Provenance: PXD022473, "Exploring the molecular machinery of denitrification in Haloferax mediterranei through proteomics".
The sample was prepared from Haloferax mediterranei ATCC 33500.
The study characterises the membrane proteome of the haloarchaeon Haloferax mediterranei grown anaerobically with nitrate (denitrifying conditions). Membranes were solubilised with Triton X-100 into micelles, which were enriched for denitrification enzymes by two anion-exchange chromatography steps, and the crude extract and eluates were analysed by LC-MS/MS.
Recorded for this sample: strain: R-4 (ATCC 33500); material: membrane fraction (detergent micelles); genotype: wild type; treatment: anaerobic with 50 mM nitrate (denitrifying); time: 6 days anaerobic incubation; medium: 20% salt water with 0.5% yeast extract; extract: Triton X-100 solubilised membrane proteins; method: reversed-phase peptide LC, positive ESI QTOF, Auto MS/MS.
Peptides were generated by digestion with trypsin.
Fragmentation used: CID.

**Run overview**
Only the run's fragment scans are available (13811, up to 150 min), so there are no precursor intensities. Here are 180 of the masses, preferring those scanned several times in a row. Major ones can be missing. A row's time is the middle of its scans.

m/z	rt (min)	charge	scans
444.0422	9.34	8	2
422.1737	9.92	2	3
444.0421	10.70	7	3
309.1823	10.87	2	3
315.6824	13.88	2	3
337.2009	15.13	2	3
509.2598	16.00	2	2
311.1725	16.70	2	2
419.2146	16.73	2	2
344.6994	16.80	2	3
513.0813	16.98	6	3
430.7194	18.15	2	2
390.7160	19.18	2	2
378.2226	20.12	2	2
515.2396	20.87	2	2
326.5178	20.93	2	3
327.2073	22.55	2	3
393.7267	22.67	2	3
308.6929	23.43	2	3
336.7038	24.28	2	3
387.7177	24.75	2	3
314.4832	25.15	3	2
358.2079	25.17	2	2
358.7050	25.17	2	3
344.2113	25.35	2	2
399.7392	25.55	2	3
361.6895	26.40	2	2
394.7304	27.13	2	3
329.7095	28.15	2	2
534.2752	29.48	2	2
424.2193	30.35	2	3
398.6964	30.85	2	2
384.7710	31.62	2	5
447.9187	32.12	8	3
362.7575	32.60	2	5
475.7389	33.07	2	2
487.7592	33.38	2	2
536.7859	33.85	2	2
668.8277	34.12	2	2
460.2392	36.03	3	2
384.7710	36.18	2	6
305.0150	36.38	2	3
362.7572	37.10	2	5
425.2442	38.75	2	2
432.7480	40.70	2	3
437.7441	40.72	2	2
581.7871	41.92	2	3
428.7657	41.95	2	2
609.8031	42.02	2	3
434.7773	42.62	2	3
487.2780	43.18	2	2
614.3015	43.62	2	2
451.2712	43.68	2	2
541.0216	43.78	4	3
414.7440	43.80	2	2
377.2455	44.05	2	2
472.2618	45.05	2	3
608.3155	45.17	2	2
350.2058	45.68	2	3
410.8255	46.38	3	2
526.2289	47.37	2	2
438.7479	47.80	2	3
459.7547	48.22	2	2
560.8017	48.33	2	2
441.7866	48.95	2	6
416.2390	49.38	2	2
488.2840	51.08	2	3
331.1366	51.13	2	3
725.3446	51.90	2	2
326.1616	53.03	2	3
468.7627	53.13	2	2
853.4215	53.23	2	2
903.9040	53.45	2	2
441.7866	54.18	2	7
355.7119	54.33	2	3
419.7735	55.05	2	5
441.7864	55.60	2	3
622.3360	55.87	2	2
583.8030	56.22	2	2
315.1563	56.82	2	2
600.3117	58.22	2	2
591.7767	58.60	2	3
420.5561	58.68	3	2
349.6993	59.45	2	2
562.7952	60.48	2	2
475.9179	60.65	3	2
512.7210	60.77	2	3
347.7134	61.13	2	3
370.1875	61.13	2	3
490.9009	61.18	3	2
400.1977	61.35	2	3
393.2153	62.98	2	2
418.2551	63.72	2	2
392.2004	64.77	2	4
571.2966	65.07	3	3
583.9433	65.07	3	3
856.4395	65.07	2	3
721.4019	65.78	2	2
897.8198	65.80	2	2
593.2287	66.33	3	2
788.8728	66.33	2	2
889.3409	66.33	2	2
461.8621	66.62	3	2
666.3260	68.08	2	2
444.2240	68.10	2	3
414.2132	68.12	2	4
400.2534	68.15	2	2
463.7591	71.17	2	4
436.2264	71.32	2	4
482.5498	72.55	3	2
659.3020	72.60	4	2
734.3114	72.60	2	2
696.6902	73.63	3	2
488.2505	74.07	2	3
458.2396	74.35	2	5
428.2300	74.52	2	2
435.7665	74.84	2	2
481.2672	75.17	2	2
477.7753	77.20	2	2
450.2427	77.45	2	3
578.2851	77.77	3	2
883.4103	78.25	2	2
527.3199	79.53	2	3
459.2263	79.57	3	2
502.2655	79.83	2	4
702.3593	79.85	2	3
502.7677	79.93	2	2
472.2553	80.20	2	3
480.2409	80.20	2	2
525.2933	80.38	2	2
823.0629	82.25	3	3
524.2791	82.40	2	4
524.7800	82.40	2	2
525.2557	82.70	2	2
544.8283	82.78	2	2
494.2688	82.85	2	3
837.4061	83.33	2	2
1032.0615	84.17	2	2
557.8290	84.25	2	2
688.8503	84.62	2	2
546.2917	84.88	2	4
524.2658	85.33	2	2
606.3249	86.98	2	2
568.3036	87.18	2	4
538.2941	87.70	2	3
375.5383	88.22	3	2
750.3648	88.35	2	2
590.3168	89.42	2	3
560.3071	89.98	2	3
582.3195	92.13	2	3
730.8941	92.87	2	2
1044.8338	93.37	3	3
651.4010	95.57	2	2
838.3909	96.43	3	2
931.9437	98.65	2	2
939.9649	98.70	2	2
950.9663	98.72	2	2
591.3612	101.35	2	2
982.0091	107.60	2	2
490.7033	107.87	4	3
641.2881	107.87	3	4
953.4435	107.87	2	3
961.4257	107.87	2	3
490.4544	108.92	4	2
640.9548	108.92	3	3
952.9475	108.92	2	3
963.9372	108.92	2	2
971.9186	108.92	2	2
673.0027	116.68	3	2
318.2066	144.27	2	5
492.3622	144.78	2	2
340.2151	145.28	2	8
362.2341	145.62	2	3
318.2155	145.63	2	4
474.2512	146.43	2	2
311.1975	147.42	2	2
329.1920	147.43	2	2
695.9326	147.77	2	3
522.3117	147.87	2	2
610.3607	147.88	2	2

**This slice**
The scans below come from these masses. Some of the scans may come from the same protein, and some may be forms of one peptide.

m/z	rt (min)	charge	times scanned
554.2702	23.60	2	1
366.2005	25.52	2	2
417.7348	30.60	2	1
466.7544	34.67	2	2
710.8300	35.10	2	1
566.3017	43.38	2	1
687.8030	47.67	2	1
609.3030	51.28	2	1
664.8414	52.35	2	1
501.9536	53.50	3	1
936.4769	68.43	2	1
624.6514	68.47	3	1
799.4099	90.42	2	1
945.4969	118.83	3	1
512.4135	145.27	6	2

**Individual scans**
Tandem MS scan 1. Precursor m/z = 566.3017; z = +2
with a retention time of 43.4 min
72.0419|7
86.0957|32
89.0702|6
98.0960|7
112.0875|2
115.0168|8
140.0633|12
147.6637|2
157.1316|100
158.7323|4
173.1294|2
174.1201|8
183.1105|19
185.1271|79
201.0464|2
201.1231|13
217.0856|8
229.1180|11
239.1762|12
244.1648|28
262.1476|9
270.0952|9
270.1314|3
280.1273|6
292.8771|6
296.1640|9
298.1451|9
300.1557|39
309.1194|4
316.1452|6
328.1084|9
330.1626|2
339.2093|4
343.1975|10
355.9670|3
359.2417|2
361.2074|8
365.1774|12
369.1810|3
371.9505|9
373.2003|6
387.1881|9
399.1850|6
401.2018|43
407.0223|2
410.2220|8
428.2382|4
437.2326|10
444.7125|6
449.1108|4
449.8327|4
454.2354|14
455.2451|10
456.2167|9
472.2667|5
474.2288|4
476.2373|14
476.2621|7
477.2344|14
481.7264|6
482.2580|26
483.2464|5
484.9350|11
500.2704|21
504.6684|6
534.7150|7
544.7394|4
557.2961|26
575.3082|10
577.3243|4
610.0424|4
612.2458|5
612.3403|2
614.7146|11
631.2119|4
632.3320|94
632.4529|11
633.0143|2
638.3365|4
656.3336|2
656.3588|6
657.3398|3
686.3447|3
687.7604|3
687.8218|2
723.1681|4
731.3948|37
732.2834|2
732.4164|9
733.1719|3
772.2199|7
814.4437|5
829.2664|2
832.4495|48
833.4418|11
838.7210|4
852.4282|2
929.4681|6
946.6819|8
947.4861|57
Proposed peptides:
- ALDTVGVDVSR (0.99)
Fragment matches:
m/z 262.15: y2
m/z 476.24: y4
m/z 575.31: y5
m/z 632.33: y6
m/z 731.39: y7
m/z 832.45: y8
m/z 947.49: y9
m/z 185.13: b2
m/z 300.16: b3
m/z 401.20: b4
m/z 500.27: b5
m/z 557.30: b6
m/z 656.36: b7
m/z 814.44: y8-H2O
m/z 929.47: y9-H2O
m/z 482.26: b5-H2O
m/z 157.13: a2
m/z 173.13: TV-CO internal
m/z 183.11: TV-H2O internal
m/z 201.12: TV internal
m/z 229.12: LD internal
m/z 330.16: LDT internal
m/z 86.10: imm(L/I)
m/z 112.09: imm(R-NH3)

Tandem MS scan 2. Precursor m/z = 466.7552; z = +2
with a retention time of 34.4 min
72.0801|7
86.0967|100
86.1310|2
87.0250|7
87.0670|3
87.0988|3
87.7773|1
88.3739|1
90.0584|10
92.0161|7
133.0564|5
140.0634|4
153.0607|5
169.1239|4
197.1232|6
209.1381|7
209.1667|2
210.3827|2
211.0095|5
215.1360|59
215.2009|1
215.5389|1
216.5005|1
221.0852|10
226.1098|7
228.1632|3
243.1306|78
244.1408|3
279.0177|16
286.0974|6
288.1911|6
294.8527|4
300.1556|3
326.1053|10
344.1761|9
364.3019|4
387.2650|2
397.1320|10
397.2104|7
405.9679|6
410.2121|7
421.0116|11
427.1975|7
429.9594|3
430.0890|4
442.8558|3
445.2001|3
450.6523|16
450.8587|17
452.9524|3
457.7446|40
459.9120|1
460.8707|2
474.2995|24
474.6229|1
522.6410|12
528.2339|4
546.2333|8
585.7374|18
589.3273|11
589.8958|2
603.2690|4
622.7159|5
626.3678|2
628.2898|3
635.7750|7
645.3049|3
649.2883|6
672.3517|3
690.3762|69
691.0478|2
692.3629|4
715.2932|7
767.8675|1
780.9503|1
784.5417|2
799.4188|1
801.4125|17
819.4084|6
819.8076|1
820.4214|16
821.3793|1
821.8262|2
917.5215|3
Proposed peptides:
- IETDSVLR (0.99)
Fragment matches:
m/z 387.27: y3
m/z 474.30: y4
m/z 589.33: y5
m/z 690.38: y6
m/z 819.41: y7
m/z 410.21: y7++
m/z 243.13: b2
m/z 344.18: b3
m/z 546.23: b5
m/z 645.30: b6
m/z 672.35: y6-H2O
m/z 801.41: y7-H2O
m/z 528.23: b5-H2O
m/z 215.14: a2
m/z 457.74: parent-H2O++
m/z 72.08: imm(V)
m/z 86.10: imm(L/I)

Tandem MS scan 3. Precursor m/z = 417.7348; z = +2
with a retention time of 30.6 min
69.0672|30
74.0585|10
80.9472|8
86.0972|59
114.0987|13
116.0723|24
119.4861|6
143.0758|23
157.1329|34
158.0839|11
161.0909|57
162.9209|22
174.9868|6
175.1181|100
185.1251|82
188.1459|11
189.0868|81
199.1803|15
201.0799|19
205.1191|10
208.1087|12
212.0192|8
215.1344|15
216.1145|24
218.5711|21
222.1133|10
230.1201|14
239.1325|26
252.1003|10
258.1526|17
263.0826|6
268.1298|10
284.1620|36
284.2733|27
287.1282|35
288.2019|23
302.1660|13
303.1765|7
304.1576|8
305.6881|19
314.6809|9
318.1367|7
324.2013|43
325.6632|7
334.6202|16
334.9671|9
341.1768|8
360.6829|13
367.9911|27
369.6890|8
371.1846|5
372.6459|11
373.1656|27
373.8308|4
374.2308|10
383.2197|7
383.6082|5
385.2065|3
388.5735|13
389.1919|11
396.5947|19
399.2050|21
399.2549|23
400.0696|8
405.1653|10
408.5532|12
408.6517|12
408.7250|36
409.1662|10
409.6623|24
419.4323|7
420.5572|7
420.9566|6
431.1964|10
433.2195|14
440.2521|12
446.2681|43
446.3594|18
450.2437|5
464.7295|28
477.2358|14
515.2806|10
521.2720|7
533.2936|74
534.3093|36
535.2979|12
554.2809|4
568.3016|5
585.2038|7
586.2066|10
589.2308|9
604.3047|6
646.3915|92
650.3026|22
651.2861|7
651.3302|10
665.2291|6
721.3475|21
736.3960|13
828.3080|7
Proposed peptides:
- STLSSALR (0.95)
Fragment matches:
m/z 175.12: y1
m/z 288.20: y2
m/z 446.27: y4
m/z 533.29: y5
m/z 646.39: y6
m/z 189.09: b2
m/z 302.17: b3
m/z 258.15: y5-H2O++
m/z 284.16: b3-H2O
m/z 161.09: a2
m/z 408.73: parent-H2O++
m/z 74.06: imm(T)
m/z 86.10: imm(L/I)

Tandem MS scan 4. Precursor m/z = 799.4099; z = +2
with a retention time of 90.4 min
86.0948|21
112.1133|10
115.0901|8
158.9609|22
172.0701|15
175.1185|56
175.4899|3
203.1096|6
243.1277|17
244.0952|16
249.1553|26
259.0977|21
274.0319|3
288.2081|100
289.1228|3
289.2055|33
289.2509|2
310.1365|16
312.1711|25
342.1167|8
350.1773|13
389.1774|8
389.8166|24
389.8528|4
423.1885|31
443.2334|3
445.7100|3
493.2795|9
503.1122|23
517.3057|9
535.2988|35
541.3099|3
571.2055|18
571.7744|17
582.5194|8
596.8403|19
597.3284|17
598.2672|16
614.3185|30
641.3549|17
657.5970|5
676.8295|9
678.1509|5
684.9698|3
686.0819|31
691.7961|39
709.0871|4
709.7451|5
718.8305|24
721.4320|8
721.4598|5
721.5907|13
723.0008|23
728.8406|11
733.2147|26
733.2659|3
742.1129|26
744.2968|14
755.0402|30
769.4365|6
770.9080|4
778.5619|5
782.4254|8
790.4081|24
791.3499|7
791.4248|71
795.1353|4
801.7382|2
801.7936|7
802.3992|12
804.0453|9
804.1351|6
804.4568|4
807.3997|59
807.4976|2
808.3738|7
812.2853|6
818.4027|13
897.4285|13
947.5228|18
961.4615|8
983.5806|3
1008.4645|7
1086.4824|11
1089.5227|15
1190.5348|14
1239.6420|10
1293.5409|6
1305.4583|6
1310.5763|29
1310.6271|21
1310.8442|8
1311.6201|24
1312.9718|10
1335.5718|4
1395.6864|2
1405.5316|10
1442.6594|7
Proposed peptides: unidentified

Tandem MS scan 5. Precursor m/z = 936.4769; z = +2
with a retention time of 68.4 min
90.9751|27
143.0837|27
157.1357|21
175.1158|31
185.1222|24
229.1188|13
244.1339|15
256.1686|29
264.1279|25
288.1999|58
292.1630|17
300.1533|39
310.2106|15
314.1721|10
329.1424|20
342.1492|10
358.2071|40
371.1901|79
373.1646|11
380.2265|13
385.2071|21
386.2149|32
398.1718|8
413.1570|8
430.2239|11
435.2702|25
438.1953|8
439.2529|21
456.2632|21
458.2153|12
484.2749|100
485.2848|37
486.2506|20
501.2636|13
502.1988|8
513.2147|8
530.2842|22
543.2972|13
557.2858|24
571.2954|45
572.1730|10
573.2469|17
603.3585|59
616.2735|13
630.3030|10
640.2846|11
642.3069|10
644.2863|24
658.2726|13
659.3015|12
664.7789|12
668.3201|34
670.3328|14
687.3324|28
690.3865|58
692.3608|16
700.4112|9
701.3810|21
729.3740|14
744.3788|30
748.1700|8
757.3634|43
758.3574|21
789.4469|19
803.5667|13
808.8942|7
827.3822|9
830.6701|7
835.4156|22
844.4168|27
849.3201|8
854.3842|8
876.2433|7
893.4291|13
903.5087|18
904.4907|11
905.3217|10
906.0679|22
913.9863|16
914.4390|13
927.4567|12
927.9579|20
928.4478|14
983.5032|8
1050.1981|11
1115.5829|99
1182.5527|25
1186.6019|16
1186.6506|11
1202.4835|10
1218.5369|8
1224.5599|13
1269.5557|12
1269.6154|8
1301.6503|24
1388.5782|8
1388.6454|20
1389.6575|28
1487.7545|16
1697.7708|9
Proposed peptides:
- LAAEVSDAPDNVSPAFIR (0.99)
Fragment matches:
m/z 175.12: y1
m/z 288.20: y2
m/z 435.27: y3
m/z 603.36: y5
m/z 690.39: y6
m/z 789.45: y7
m/z 903.51: y8
m/z 1115.58: y10
m/z 1186.60: y11
m/z 1301.65: y12
m/z 1487.75: y14
m/z 744.38: y14++
m/z 808.89: y15++
m/z 844.42: y16++
m/z 256.17: b3
m/z 385.21: b4
m/z 484.27: b5
m/z 757.36: b8
m/z 1182.55: b12
m/z 1269.62: b13
m/z 501.26: y9-NH3++
m/z 835.42: y16-H2O++
m/z 668.32: b7-H2O
m/z 157.14: a2
m/z 729.37: a8
m/z 927.46: parent-H2O++
m/z 927.96: parent-NH3++
m/z 229.12: EV internal
m/z 300.15: AEV internal
m/z 329.14: DNV internal
m/z 371.19: AAEV internal

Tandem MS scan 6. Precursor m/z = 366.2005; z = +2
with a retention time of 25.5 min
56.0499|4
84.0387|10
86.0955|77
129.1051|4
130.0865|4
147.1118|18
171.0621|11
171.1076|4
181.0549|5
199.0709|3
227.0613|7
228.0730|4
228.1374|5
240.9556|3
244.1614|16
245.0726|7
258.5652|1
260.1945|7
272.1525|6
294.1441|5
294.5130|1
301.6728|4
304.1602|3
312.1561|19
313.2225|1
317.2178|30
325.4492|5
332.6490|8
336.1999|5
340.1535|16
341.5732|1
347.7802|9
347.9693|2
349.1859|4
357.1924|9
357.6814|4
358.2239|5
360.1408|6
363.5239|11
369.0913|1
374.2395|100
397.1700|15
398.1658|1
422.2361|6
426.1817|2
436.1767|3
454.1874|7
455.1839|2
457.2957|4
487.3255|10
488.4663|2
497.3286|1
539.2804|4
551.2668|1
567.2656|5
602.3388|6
Proposed peptides:
- EDLGGLK (0.99)
Fragment matches:
m/z 147.11: y1
m/z 260.19: y2
m/z 317.22: y3
m/z 374.24: y4
m/z 487.33: y5
m/z 244.16: y5++
m/z 602.34: y6
m/z 301.67: y6++
m/z 245.07: b2
m/z 130.09: y1-NH3
m/z 227.06: b2-H2O
m/z 340.15: b3-H2O
m/z 397.17: b4-H2O
m/z 454.19: b5-H2O
m/z 567.27: b6-H2O
m/z 357.19: parent-H2O++
m/z 357.68: parent-NH3++
m/z 86.10: imm(L/I)

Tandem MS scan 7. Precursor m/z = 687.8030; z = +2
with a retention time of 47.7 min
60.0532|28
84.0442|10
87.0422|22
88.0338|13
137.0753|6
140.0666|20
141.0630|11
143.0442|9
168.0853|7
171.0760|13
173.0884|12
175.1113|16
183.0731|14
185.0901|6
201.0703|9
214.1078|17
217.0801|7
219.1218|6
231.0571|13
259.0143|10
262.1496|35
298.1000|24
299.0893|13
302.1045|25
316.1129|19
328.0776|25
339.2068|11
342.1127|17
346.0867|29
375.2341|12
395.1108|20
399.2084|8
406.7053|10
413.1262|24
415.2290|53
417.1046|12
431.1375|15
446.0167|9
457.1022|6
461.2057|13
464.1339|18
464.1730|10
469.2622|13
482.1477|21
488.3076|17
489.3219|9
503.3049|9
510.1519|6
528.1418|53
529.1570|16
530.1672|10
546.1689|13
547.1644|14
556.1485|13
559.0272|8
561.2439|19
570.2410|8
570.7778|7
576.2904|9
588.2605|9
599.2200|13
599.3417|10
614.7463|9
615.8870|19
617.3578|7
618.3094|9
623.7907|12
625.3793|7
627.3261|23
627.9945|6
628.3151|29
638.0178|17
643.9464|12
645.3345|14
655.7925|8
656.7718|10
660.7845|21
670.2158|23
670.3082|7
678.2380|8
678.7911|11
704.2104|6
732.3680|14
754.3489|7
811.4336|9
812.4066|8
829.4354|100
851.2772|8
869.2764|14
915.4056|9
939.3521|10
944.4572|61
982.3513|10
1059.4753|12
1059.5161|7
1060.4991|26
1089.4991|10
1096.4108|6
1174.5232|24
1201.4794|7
Proposed peptides:
- EADDDPDELLSR (0.99)
Fragment matches:
m/z 262.15: y2
m/z 375.23: y3
m/z 488.31: y4
m/z 617.36: y5
m/z 829.44: y7
m/z 415.23: y7++
m/z 944.46: y8
m/z 1059.48: y9
m/z 1174.52: y10
m/z 316.11: b3
m/z 431.14: b4
m/z 546.17: b5
m/z 599.34: y5-H2O
m/z 811.43: y7-H2O
m/z 812.41: y7-NH3
m/z 406.71: y7-NH3++
m/z 183.07: b2-H2O
m/z 298.10: b3-H2O
m/z 413.13: b4-H2O
m/z 869.28: b8-H2O
m/z 982.35: b9-H2O
m/z 173.09: a2
m/z 678.79: parent-H2O++
m/z 346.09: DDD internal
m/z 84.04: imm(E-H2O)

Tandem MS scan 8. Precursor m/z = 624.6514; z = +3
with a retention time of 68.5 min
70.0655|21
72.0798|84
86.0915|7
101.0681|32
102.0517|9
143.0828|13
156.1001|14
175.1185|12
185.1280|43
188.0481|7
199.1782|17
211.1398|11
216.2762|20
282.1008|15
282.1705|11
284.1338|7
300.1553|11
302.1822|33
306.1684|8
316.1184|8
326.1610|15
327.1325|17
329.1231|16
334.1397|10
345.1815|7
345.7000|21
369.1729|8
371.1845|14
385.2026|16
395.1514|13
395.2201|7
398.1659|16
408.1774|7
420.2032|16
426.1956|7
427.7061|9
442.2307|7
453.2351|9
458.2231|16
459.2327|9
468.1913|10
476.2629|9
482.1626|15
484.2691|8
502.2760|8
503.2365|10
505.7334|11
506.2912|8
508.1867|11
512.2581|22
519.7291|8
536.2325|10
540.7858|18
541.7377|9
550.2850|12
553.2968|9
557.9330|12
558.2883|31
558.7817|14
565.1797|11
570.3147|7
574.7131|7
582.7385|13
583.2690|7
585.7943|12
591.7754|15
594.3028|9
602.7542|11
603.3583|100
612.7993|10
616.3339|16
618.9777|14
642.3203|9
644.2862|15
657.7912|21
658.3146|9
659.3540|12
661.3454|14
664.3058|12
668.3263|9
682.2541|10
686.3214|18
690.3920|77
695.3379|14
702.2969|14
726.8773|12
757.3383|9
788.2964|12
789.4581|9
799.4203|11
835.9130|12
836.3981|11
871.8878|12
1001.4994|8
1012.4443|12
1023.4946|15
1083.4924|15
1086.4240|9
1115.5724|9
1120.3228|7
The same neutral mass as scan 5, at another charge and at about the same time. Shared peaks include scan 5's b4, b5, y1, y5, y6, y7 and y10.
Proposed peptides:
- LAAEVSDAPDNVSPAFIR (0.90)
Fragment matches:
m/z 175.12: y1
m/z 603.36: y5
m/z 302.18: y5++
m/z 690.39: y6
m/z 345.70: y6++
m/z 789.46: y7
m/z 1115.57: y10
m/z 558.29: y10++
m/z 185.13: b2
m/z 385.20: b4
m/z 484.27: b5
m/z 1083.49: b11
m/z 1001.50: y9-NH3
m/z 642.32: y12-H2O++
m/z 686.32: y13-NH3++
m/z 835.91: y16-NH3++
m/z 553.30: b6-H2O
m/z 668.33: b7-H2O
m/z 836.40: b9-H2O
m/z 618.98: parent-NH3+++
m/z 300.16: AEV internal
m/z 398.17: APDN internal
m/z 426.20: PDNV internal
m/z 70.07: imm(P)
m/z 72.08: imm(V)

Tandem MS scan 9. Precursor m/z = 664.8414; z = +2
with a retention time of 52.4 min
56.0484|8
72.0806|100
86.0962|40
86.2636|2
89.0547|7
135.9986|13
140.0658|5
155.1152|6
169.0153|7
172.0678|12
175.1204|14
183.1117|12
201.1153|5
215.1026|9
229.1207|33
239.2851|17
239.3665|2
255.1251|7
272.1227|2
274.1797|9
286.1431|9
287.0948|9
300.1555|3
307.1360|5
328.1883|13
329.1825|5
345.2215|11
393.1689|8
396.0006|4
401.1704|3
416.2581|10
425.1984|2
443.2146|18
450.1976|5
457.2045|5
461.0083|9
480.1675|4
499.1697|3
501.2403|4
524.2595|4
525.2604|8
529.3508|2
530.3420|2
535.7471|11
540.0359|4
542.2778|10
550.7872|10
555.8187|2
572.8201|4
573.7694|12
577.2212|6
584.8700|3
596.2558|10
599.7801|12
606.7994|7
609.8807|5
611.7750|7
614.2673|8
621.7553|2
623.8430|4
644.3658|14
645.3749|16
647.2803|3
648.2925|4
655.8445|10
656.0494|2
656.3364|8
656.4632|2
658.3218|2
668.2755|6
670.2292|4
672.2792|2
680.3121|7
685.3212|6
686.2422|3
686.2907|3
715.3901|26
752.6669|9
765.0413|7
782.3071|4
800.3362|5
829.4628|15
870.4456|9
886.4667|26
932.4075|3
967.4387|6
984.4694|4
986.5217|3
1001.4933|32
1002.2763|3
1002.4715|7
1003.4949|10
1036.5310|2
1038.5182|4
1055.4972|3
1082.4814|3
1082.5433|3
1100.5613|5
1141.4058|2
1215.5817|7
Proposed peptides:
- LDVDGNADLAAVR (0.99)
Fragment matches:
m/z 175.12: y1
m/z 345.22: y3
m/z 416.26: y4
m/z 529.35: y5
m/z 644.37: y6
m/z 829.46: y8
m/z 886.47: y9
m/z 1001.49: y10
m/z 1100.56: y11
m/z 550.79: y11++
m/z 1215.58: y12
m/z 229.12: b2
m/z 328.19: b3
m/z 443.21: b4
m/z 614.27: b6
m/z 685.32: b7
m/z 800.34: b8
m/z 984.47: b10
m/z 1055.50: b11
m/z 1082.54: y11-H2O
m/z 542.28: y11-NH3++
m/z 599.78: y12-NH3++
m/z 425.20: b4-H2O
m/z 596.26: b6-H2O
m/z 668.28: b7-NH3
m/z 967.44: b10-NH3
m/z 655.84: parent-H2O++
m/z 656.34: parent-NH3++
m/z 215.10: DV internal
m/z 272.12: VDG internal
m/z 300.16: ADL internal
m/z 72.08: imm(V)
m/z 86.10: imm(L/I)

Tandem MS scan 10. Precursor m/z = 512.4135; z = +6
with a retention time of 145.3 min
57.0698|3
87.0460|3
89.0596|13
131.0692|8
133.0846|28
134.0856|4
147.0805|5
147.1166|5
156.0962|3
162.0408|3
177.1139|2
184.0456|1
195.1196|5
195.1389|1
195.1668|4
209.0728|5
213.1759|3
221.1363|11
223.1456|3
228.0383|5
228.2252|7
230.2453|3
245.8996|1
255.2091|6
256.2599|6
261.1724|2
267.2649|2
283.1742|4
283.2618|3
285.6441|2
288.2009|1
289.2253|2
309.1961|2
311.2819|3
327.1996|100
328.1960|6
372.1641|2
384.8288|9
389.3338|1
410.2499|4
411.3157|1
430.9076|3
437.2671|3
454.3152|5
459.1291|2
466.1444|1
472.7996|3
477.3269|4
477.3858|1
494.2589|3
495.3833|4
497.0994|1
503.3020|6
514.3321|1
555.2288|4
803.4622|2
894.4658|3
Proposed peptides: unknown

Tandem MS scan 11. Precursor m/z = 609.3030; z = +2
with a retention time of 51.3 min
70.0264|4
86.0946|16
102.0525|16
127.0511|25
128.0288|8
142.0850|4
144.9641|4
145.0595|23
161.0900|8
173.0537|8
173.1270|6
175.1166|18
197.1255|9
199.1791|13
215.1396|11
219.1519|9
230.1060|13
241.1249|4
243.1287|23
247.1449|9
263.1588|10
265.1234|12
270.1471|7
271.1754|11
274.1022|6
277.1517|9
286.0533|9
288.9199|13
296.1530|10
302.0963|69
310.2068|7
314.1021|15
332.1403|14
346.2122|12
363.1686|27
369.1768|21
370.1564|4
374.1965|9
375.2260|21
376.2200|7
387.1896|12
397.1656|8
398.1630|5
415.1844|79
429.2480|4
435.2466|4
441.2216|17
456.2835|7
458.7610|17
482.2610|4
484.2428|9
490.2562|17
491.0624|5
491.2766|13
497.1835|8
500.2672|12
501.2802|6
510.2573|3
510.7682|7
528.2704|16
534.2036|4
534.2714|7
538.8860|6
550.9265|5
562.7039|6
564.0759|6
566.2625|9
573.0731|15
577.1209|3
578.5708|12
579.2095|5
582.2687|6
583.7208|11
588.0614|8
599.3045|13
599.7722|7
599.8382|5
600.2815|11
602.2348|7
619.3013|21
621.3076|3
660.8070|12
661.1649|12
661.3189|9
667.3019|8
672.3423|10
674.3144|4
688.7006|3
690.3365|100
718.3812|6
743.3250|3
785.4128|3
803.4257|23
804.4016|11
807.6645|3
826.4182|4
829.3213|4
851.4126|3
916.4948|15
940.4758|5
Proposed peptides:
- N(+0.98)GELIAEDSIR (0.99)
Fragment matches:
m/z 175.12: y1
m/z 375.23: y3
m/z 490.26: y4
m/z 619.30: y5
m/z 690.34: y6
m/z 803.43: y7
m/z 916.49: y8
m/z 458.76: y8++
m/z 173.05: b2
m/z 302.10: b3
m/z 415.18: b4
m/z 528.27: b5
m/z 599.30: b6
m/z 271.18: y2-NH3
m/z 672.34: y6-H2O
m/z 785.41: y7-H2O
m/z 397.17: b4-H2O
m/z 398.16: b4-NH3
m/z 510.26: b5-H2O
m/z 582.27: b6-NH3
m/z 145.06: a2
m/z 274.10: a3
m/z 500.27: a5
m/z 86.09: imm(L/I)

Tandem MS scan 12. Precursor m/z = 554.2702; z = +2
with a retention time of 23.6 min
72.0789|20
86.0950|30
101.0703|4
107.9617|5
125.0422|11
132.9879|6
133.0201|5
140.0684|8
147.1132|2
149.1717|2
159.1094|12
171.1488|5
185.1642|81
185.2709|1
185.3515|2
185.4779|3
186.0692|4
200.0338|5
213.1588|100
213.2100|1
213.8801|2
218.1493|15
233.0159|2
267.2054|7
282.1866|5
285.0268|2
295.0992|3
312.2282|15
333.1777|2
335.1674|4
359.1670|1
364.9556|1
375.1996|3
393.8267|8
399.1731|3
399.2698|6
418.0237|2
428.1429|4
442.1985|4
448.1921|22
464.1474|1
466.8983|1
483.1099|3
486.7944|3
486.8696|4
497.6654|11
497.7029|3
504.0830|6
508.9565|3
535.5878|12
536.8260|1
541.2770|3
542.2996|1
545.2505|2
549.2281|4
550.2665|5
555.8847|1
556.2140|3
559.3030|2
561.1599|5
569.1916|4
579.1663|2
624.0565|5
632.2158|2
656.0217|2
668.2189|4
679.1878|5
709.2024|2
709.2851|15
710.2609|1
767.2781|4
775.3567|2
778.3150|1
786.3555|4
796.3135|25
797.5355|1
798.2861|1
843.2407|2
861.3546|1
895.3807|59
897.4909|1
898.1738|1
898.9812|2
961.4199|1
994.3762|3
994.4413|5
Proposed peptides:
- LVVSC(+57.02)TDDAK (0.99)
Fragment matches:
m/z 147.11: y1
m/z 218.15: y2
m/z 333.18: y3
m/z 709.29: y6
m/z 796.31: y7
m/z 895.38: y8
m/z 448.19: y8++
m/z 994.44: y9
m/z 213.16: b2
m/z 312.23: b3
m/z 775.36: b7
m/z 961.42: b9
m/z 778.32: y7-H2O
m/z 541.28: b5-H2O
m/z 185.16: a2
m/z 72.08: imm(V)
m/z 86.10: imm(L/I)

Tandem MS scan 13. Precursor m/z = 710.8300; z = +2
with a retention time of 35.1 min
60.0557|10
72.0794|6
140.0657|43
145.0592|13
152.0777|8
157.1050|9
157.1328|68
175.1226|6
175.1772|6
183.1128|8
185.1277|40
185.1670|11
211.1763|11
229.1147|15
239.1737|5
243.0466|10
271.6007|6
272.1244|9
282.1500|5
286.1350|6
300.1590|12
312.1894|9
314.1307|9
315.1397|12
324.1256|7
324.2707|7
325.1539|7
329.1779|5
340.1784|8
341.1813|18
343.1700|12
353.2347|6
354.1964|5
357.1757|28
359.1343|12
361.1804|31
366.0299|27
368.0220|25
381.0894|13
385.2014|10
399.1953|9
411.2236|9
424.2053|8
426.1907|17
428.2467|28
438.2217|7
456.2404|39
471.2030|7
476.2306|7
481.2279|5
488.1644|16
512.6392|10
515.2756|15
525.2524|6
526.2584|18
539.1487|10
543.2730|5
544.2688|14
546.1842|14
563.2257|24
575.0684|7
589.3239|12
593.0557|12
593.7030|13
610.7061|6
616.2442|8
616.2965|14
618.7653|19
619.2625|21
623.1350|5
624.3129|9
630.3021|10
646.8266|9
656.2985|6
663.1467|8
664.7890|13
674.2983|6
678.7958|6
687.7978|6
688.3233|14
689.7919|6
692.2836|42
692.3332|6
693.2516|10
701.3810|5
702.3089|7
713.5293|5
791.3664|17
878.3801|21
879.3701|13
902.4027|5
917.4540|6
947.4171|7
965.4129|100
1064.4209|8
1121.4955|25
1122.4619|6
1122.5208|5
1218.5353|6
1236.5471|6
Proposed peptides:
- ALDGVSSVESDGER (0.99)
Fragment matches:
m/z 361.18: y3
m/z 692.28: y6
m/z 791.37: y7
m/z 878.38: y8
m/z 965.41: y9
m/z 1121.50: y11
m/z 1236.55: y12
m/z 618.77: y12++
m/z 185.13: b2
m/z 300.16: b3
m/z 357.18: b4
m/z 456.24: b5
m/z 543.27: b6
m/z 630.30: b7
m/z 343.17: y3-H2O
m/z 947.42: y9-H2O
m/z 1218.54: y12-H2O
m/z 282.15: b3-H2O
m/z 157.13: a2
m/z 329.18: a4
m/z 428.25: a5
m/z 702.31: parent-NH3++
m/z 272.12: DGV internal
m/z 72.08: imm(V)
m/z 619.26: y12++ isotope

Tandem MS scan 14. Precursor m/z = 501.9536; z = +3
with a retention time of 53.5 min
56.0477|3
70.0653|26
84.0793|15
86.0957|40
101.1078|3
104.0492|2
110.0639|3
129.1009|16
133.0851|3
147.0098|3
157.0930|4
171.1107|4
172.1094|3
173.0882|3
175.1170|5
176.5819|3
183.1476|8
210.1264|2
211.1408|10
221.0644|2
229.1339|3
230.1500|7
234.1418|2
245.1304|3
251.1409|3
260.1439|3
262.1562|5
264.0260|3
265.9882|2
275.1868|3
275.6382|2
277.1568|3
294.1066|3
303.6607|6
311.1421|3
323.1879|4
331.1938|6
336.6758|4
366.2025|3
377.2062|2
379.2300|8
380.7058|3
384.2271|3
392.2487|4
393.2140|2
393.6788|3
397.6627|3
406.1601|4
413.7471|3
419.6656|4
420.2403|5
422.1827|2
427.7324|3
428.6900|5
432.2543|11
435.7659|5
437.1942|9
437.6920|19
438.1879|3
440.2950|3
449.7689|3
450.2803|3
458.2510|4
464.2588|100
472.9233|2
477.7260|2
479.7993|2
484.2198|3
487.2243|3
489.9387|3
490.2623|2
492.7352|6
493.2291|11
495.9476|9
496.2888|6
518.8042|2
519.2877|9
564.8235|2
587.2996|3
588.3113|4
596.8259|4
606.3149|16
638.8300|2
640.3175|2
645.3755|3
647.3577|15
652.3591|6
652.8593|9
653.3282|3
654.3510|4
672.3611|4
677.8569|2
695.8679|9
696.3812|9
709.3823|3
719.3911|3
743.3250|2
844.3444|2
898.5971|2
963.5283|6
Proposed peptides:
- LPTTKPFISSGISR (0.99)
Fragment matches:
m/z 175.12: y1
m/z 262.16: y2
m/z 432.25: y4
m/z 519.29: y5
m/z 260.14: y5++
m/z 606.31: y6
m/z 303.66: y6++
m/z 719.39: y7
m/z 963.53: y9
m/z 596.83: y11++
m/z 647.36: y12++
m/z 695.87: y13++
m/z 464.26: y13+++
m/z 211.14: b2
m/z 449.77: b8++
m/z 251.14: y5-H2O++
m/z 588.31: y6-H2O
m/z 638.83: y12-NH3++
m/z 384.23: b7-H2O++
m/z 183.15: a2
m/z 495.95: parent-H2O+++
m/z 496.29: parent-NH3+++
m/z 331.19: TTK internal
m/z 672.36: PTTKPF internal
m/z 70.07: imm(P)
m/z 84.08: imm(K-NH3)
m/z 86.10: imm(L/I)
m/z 101.11: imm(K)

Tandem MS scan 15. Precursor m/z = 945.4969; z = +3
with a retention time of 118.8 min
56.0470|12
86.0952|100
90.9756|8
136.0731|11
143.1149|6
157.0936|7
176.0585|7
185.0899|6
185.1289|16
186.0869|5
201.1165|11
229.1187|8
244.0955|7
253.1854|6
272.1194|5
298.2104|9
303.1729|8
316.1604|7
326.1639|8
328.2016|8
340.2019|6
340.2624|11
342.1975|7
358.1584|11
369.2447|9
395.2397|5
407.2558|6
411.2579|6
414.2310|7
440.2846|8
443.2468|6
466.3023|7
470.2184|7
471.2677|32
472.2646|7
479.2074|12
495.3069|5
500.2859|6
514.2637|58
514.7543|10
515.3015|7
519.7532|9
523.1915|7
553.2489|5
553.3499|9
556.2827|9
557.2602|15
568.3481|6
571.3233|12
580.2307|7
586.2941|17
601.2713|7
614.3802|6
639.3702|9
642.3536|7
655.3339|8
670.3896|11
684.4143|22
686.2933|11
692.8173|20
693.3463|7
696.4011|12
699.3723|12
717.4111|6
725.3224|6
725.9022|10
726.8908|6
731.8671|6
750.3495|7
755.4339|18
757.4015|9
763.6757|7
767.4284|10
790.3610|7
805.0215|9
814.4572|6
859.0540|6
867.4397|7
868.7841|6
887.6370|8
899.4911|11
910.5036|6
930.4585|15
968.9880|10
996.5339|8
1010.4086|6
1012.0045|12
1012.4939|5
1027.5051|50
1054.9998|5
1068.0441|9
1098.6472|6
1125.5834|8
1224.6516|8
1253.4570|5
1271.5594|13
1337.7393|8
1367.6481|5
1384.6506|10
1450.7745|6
Proposed peptides:
- LALAMALAGSPDLLILDEPSSGLDPAGAR (0.99)
Fragment matches:
m/z 303.17: y3
m/z 471.27: y5
m/z 586.29: y6
m/z 699.37: y7
m/z 930.46: y10
m/z 1027.51: y11
m/z 514.26: y11++
m/z 1271.56: y13
m/z 1384.65: y14
m/z 1012.00: y20++
m/z 185.13: b2
m/z 298.21: b3
m/z 369.24: b4
m/z 500.29: b5
m/z 571.32: b6
m/z 684.41: b7
m/z 755.43: b8
m/z 899.49: b10
m/z 996.53: b11
m/z 1224.65: b13
m/z 1337.74: b14
m/z 1367.65: y14-NH3
m/z 185.09: SP internal
m/z 229.12: DL internal
m/z 272.12: PSS internal
m/z 342.20: DLL internal
m/z 358.16: LDE internal
m/z 86.10: imm(L/I)

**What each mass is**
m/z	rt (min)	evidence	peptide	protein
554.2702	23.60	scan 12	LVVSC(+57.02)TDDAK	ccmA
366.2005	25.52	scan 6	EDLGGLK	Alpha/beta hydrolase (I3R546)
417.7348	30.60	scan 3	STLSSALR	rbsC2
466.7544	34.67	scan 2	IETDSVLR	ccmA
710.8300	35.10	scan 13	ALDGVSSVESDGER	ccmA
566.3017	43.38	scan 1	ALDTVGVDVSR	rbsC2
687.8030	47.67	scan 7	EADDDPDELLSR	ccmA
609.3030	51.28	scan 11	N(+0.98)GELIAEDSIR	ccmA
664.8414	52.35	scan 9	LDVDGNADLAAVR	ccmA
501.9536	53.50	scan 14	LPTTKPFISSGISR	Alpha/beta hydrolase (I3R546)
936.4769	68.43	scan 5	LAAEVSDAPDNVSPAFIR	Alpha/beta hydrolase (I3R546)
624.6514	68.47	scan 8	LAAEVSDAPDNVSPAFIR	Alpha/beta hydrolase (I3R546)
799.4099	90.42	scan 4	no label	-
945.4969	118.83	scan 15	LALAMALAGSPDLLILDEPSSGLDPAGAR	ccmA
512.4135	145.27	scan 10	no label	-

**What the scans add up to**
- Scans 1 and 3: 2 peptides of ABC transporter permease (rbsC2, I3R4M2). These scans cover residues 54-61 and 243-253 of its 374 residues.
- Scans 2, 7, 9, 11, 12, 13 and 15: 7 peptides of ABC transporter ATP-binding protein (ccmA, I3R8X5). These scans cover residues 120-131, 154-182, 220-230 and 236-280 of its 321 residues.
- Scans 5, 6, 8 and 14: 3 peptides of Alpha/beta hydrolase (HFX_1650, I3R546). These scans cover residues 130-168 of its 260 residues.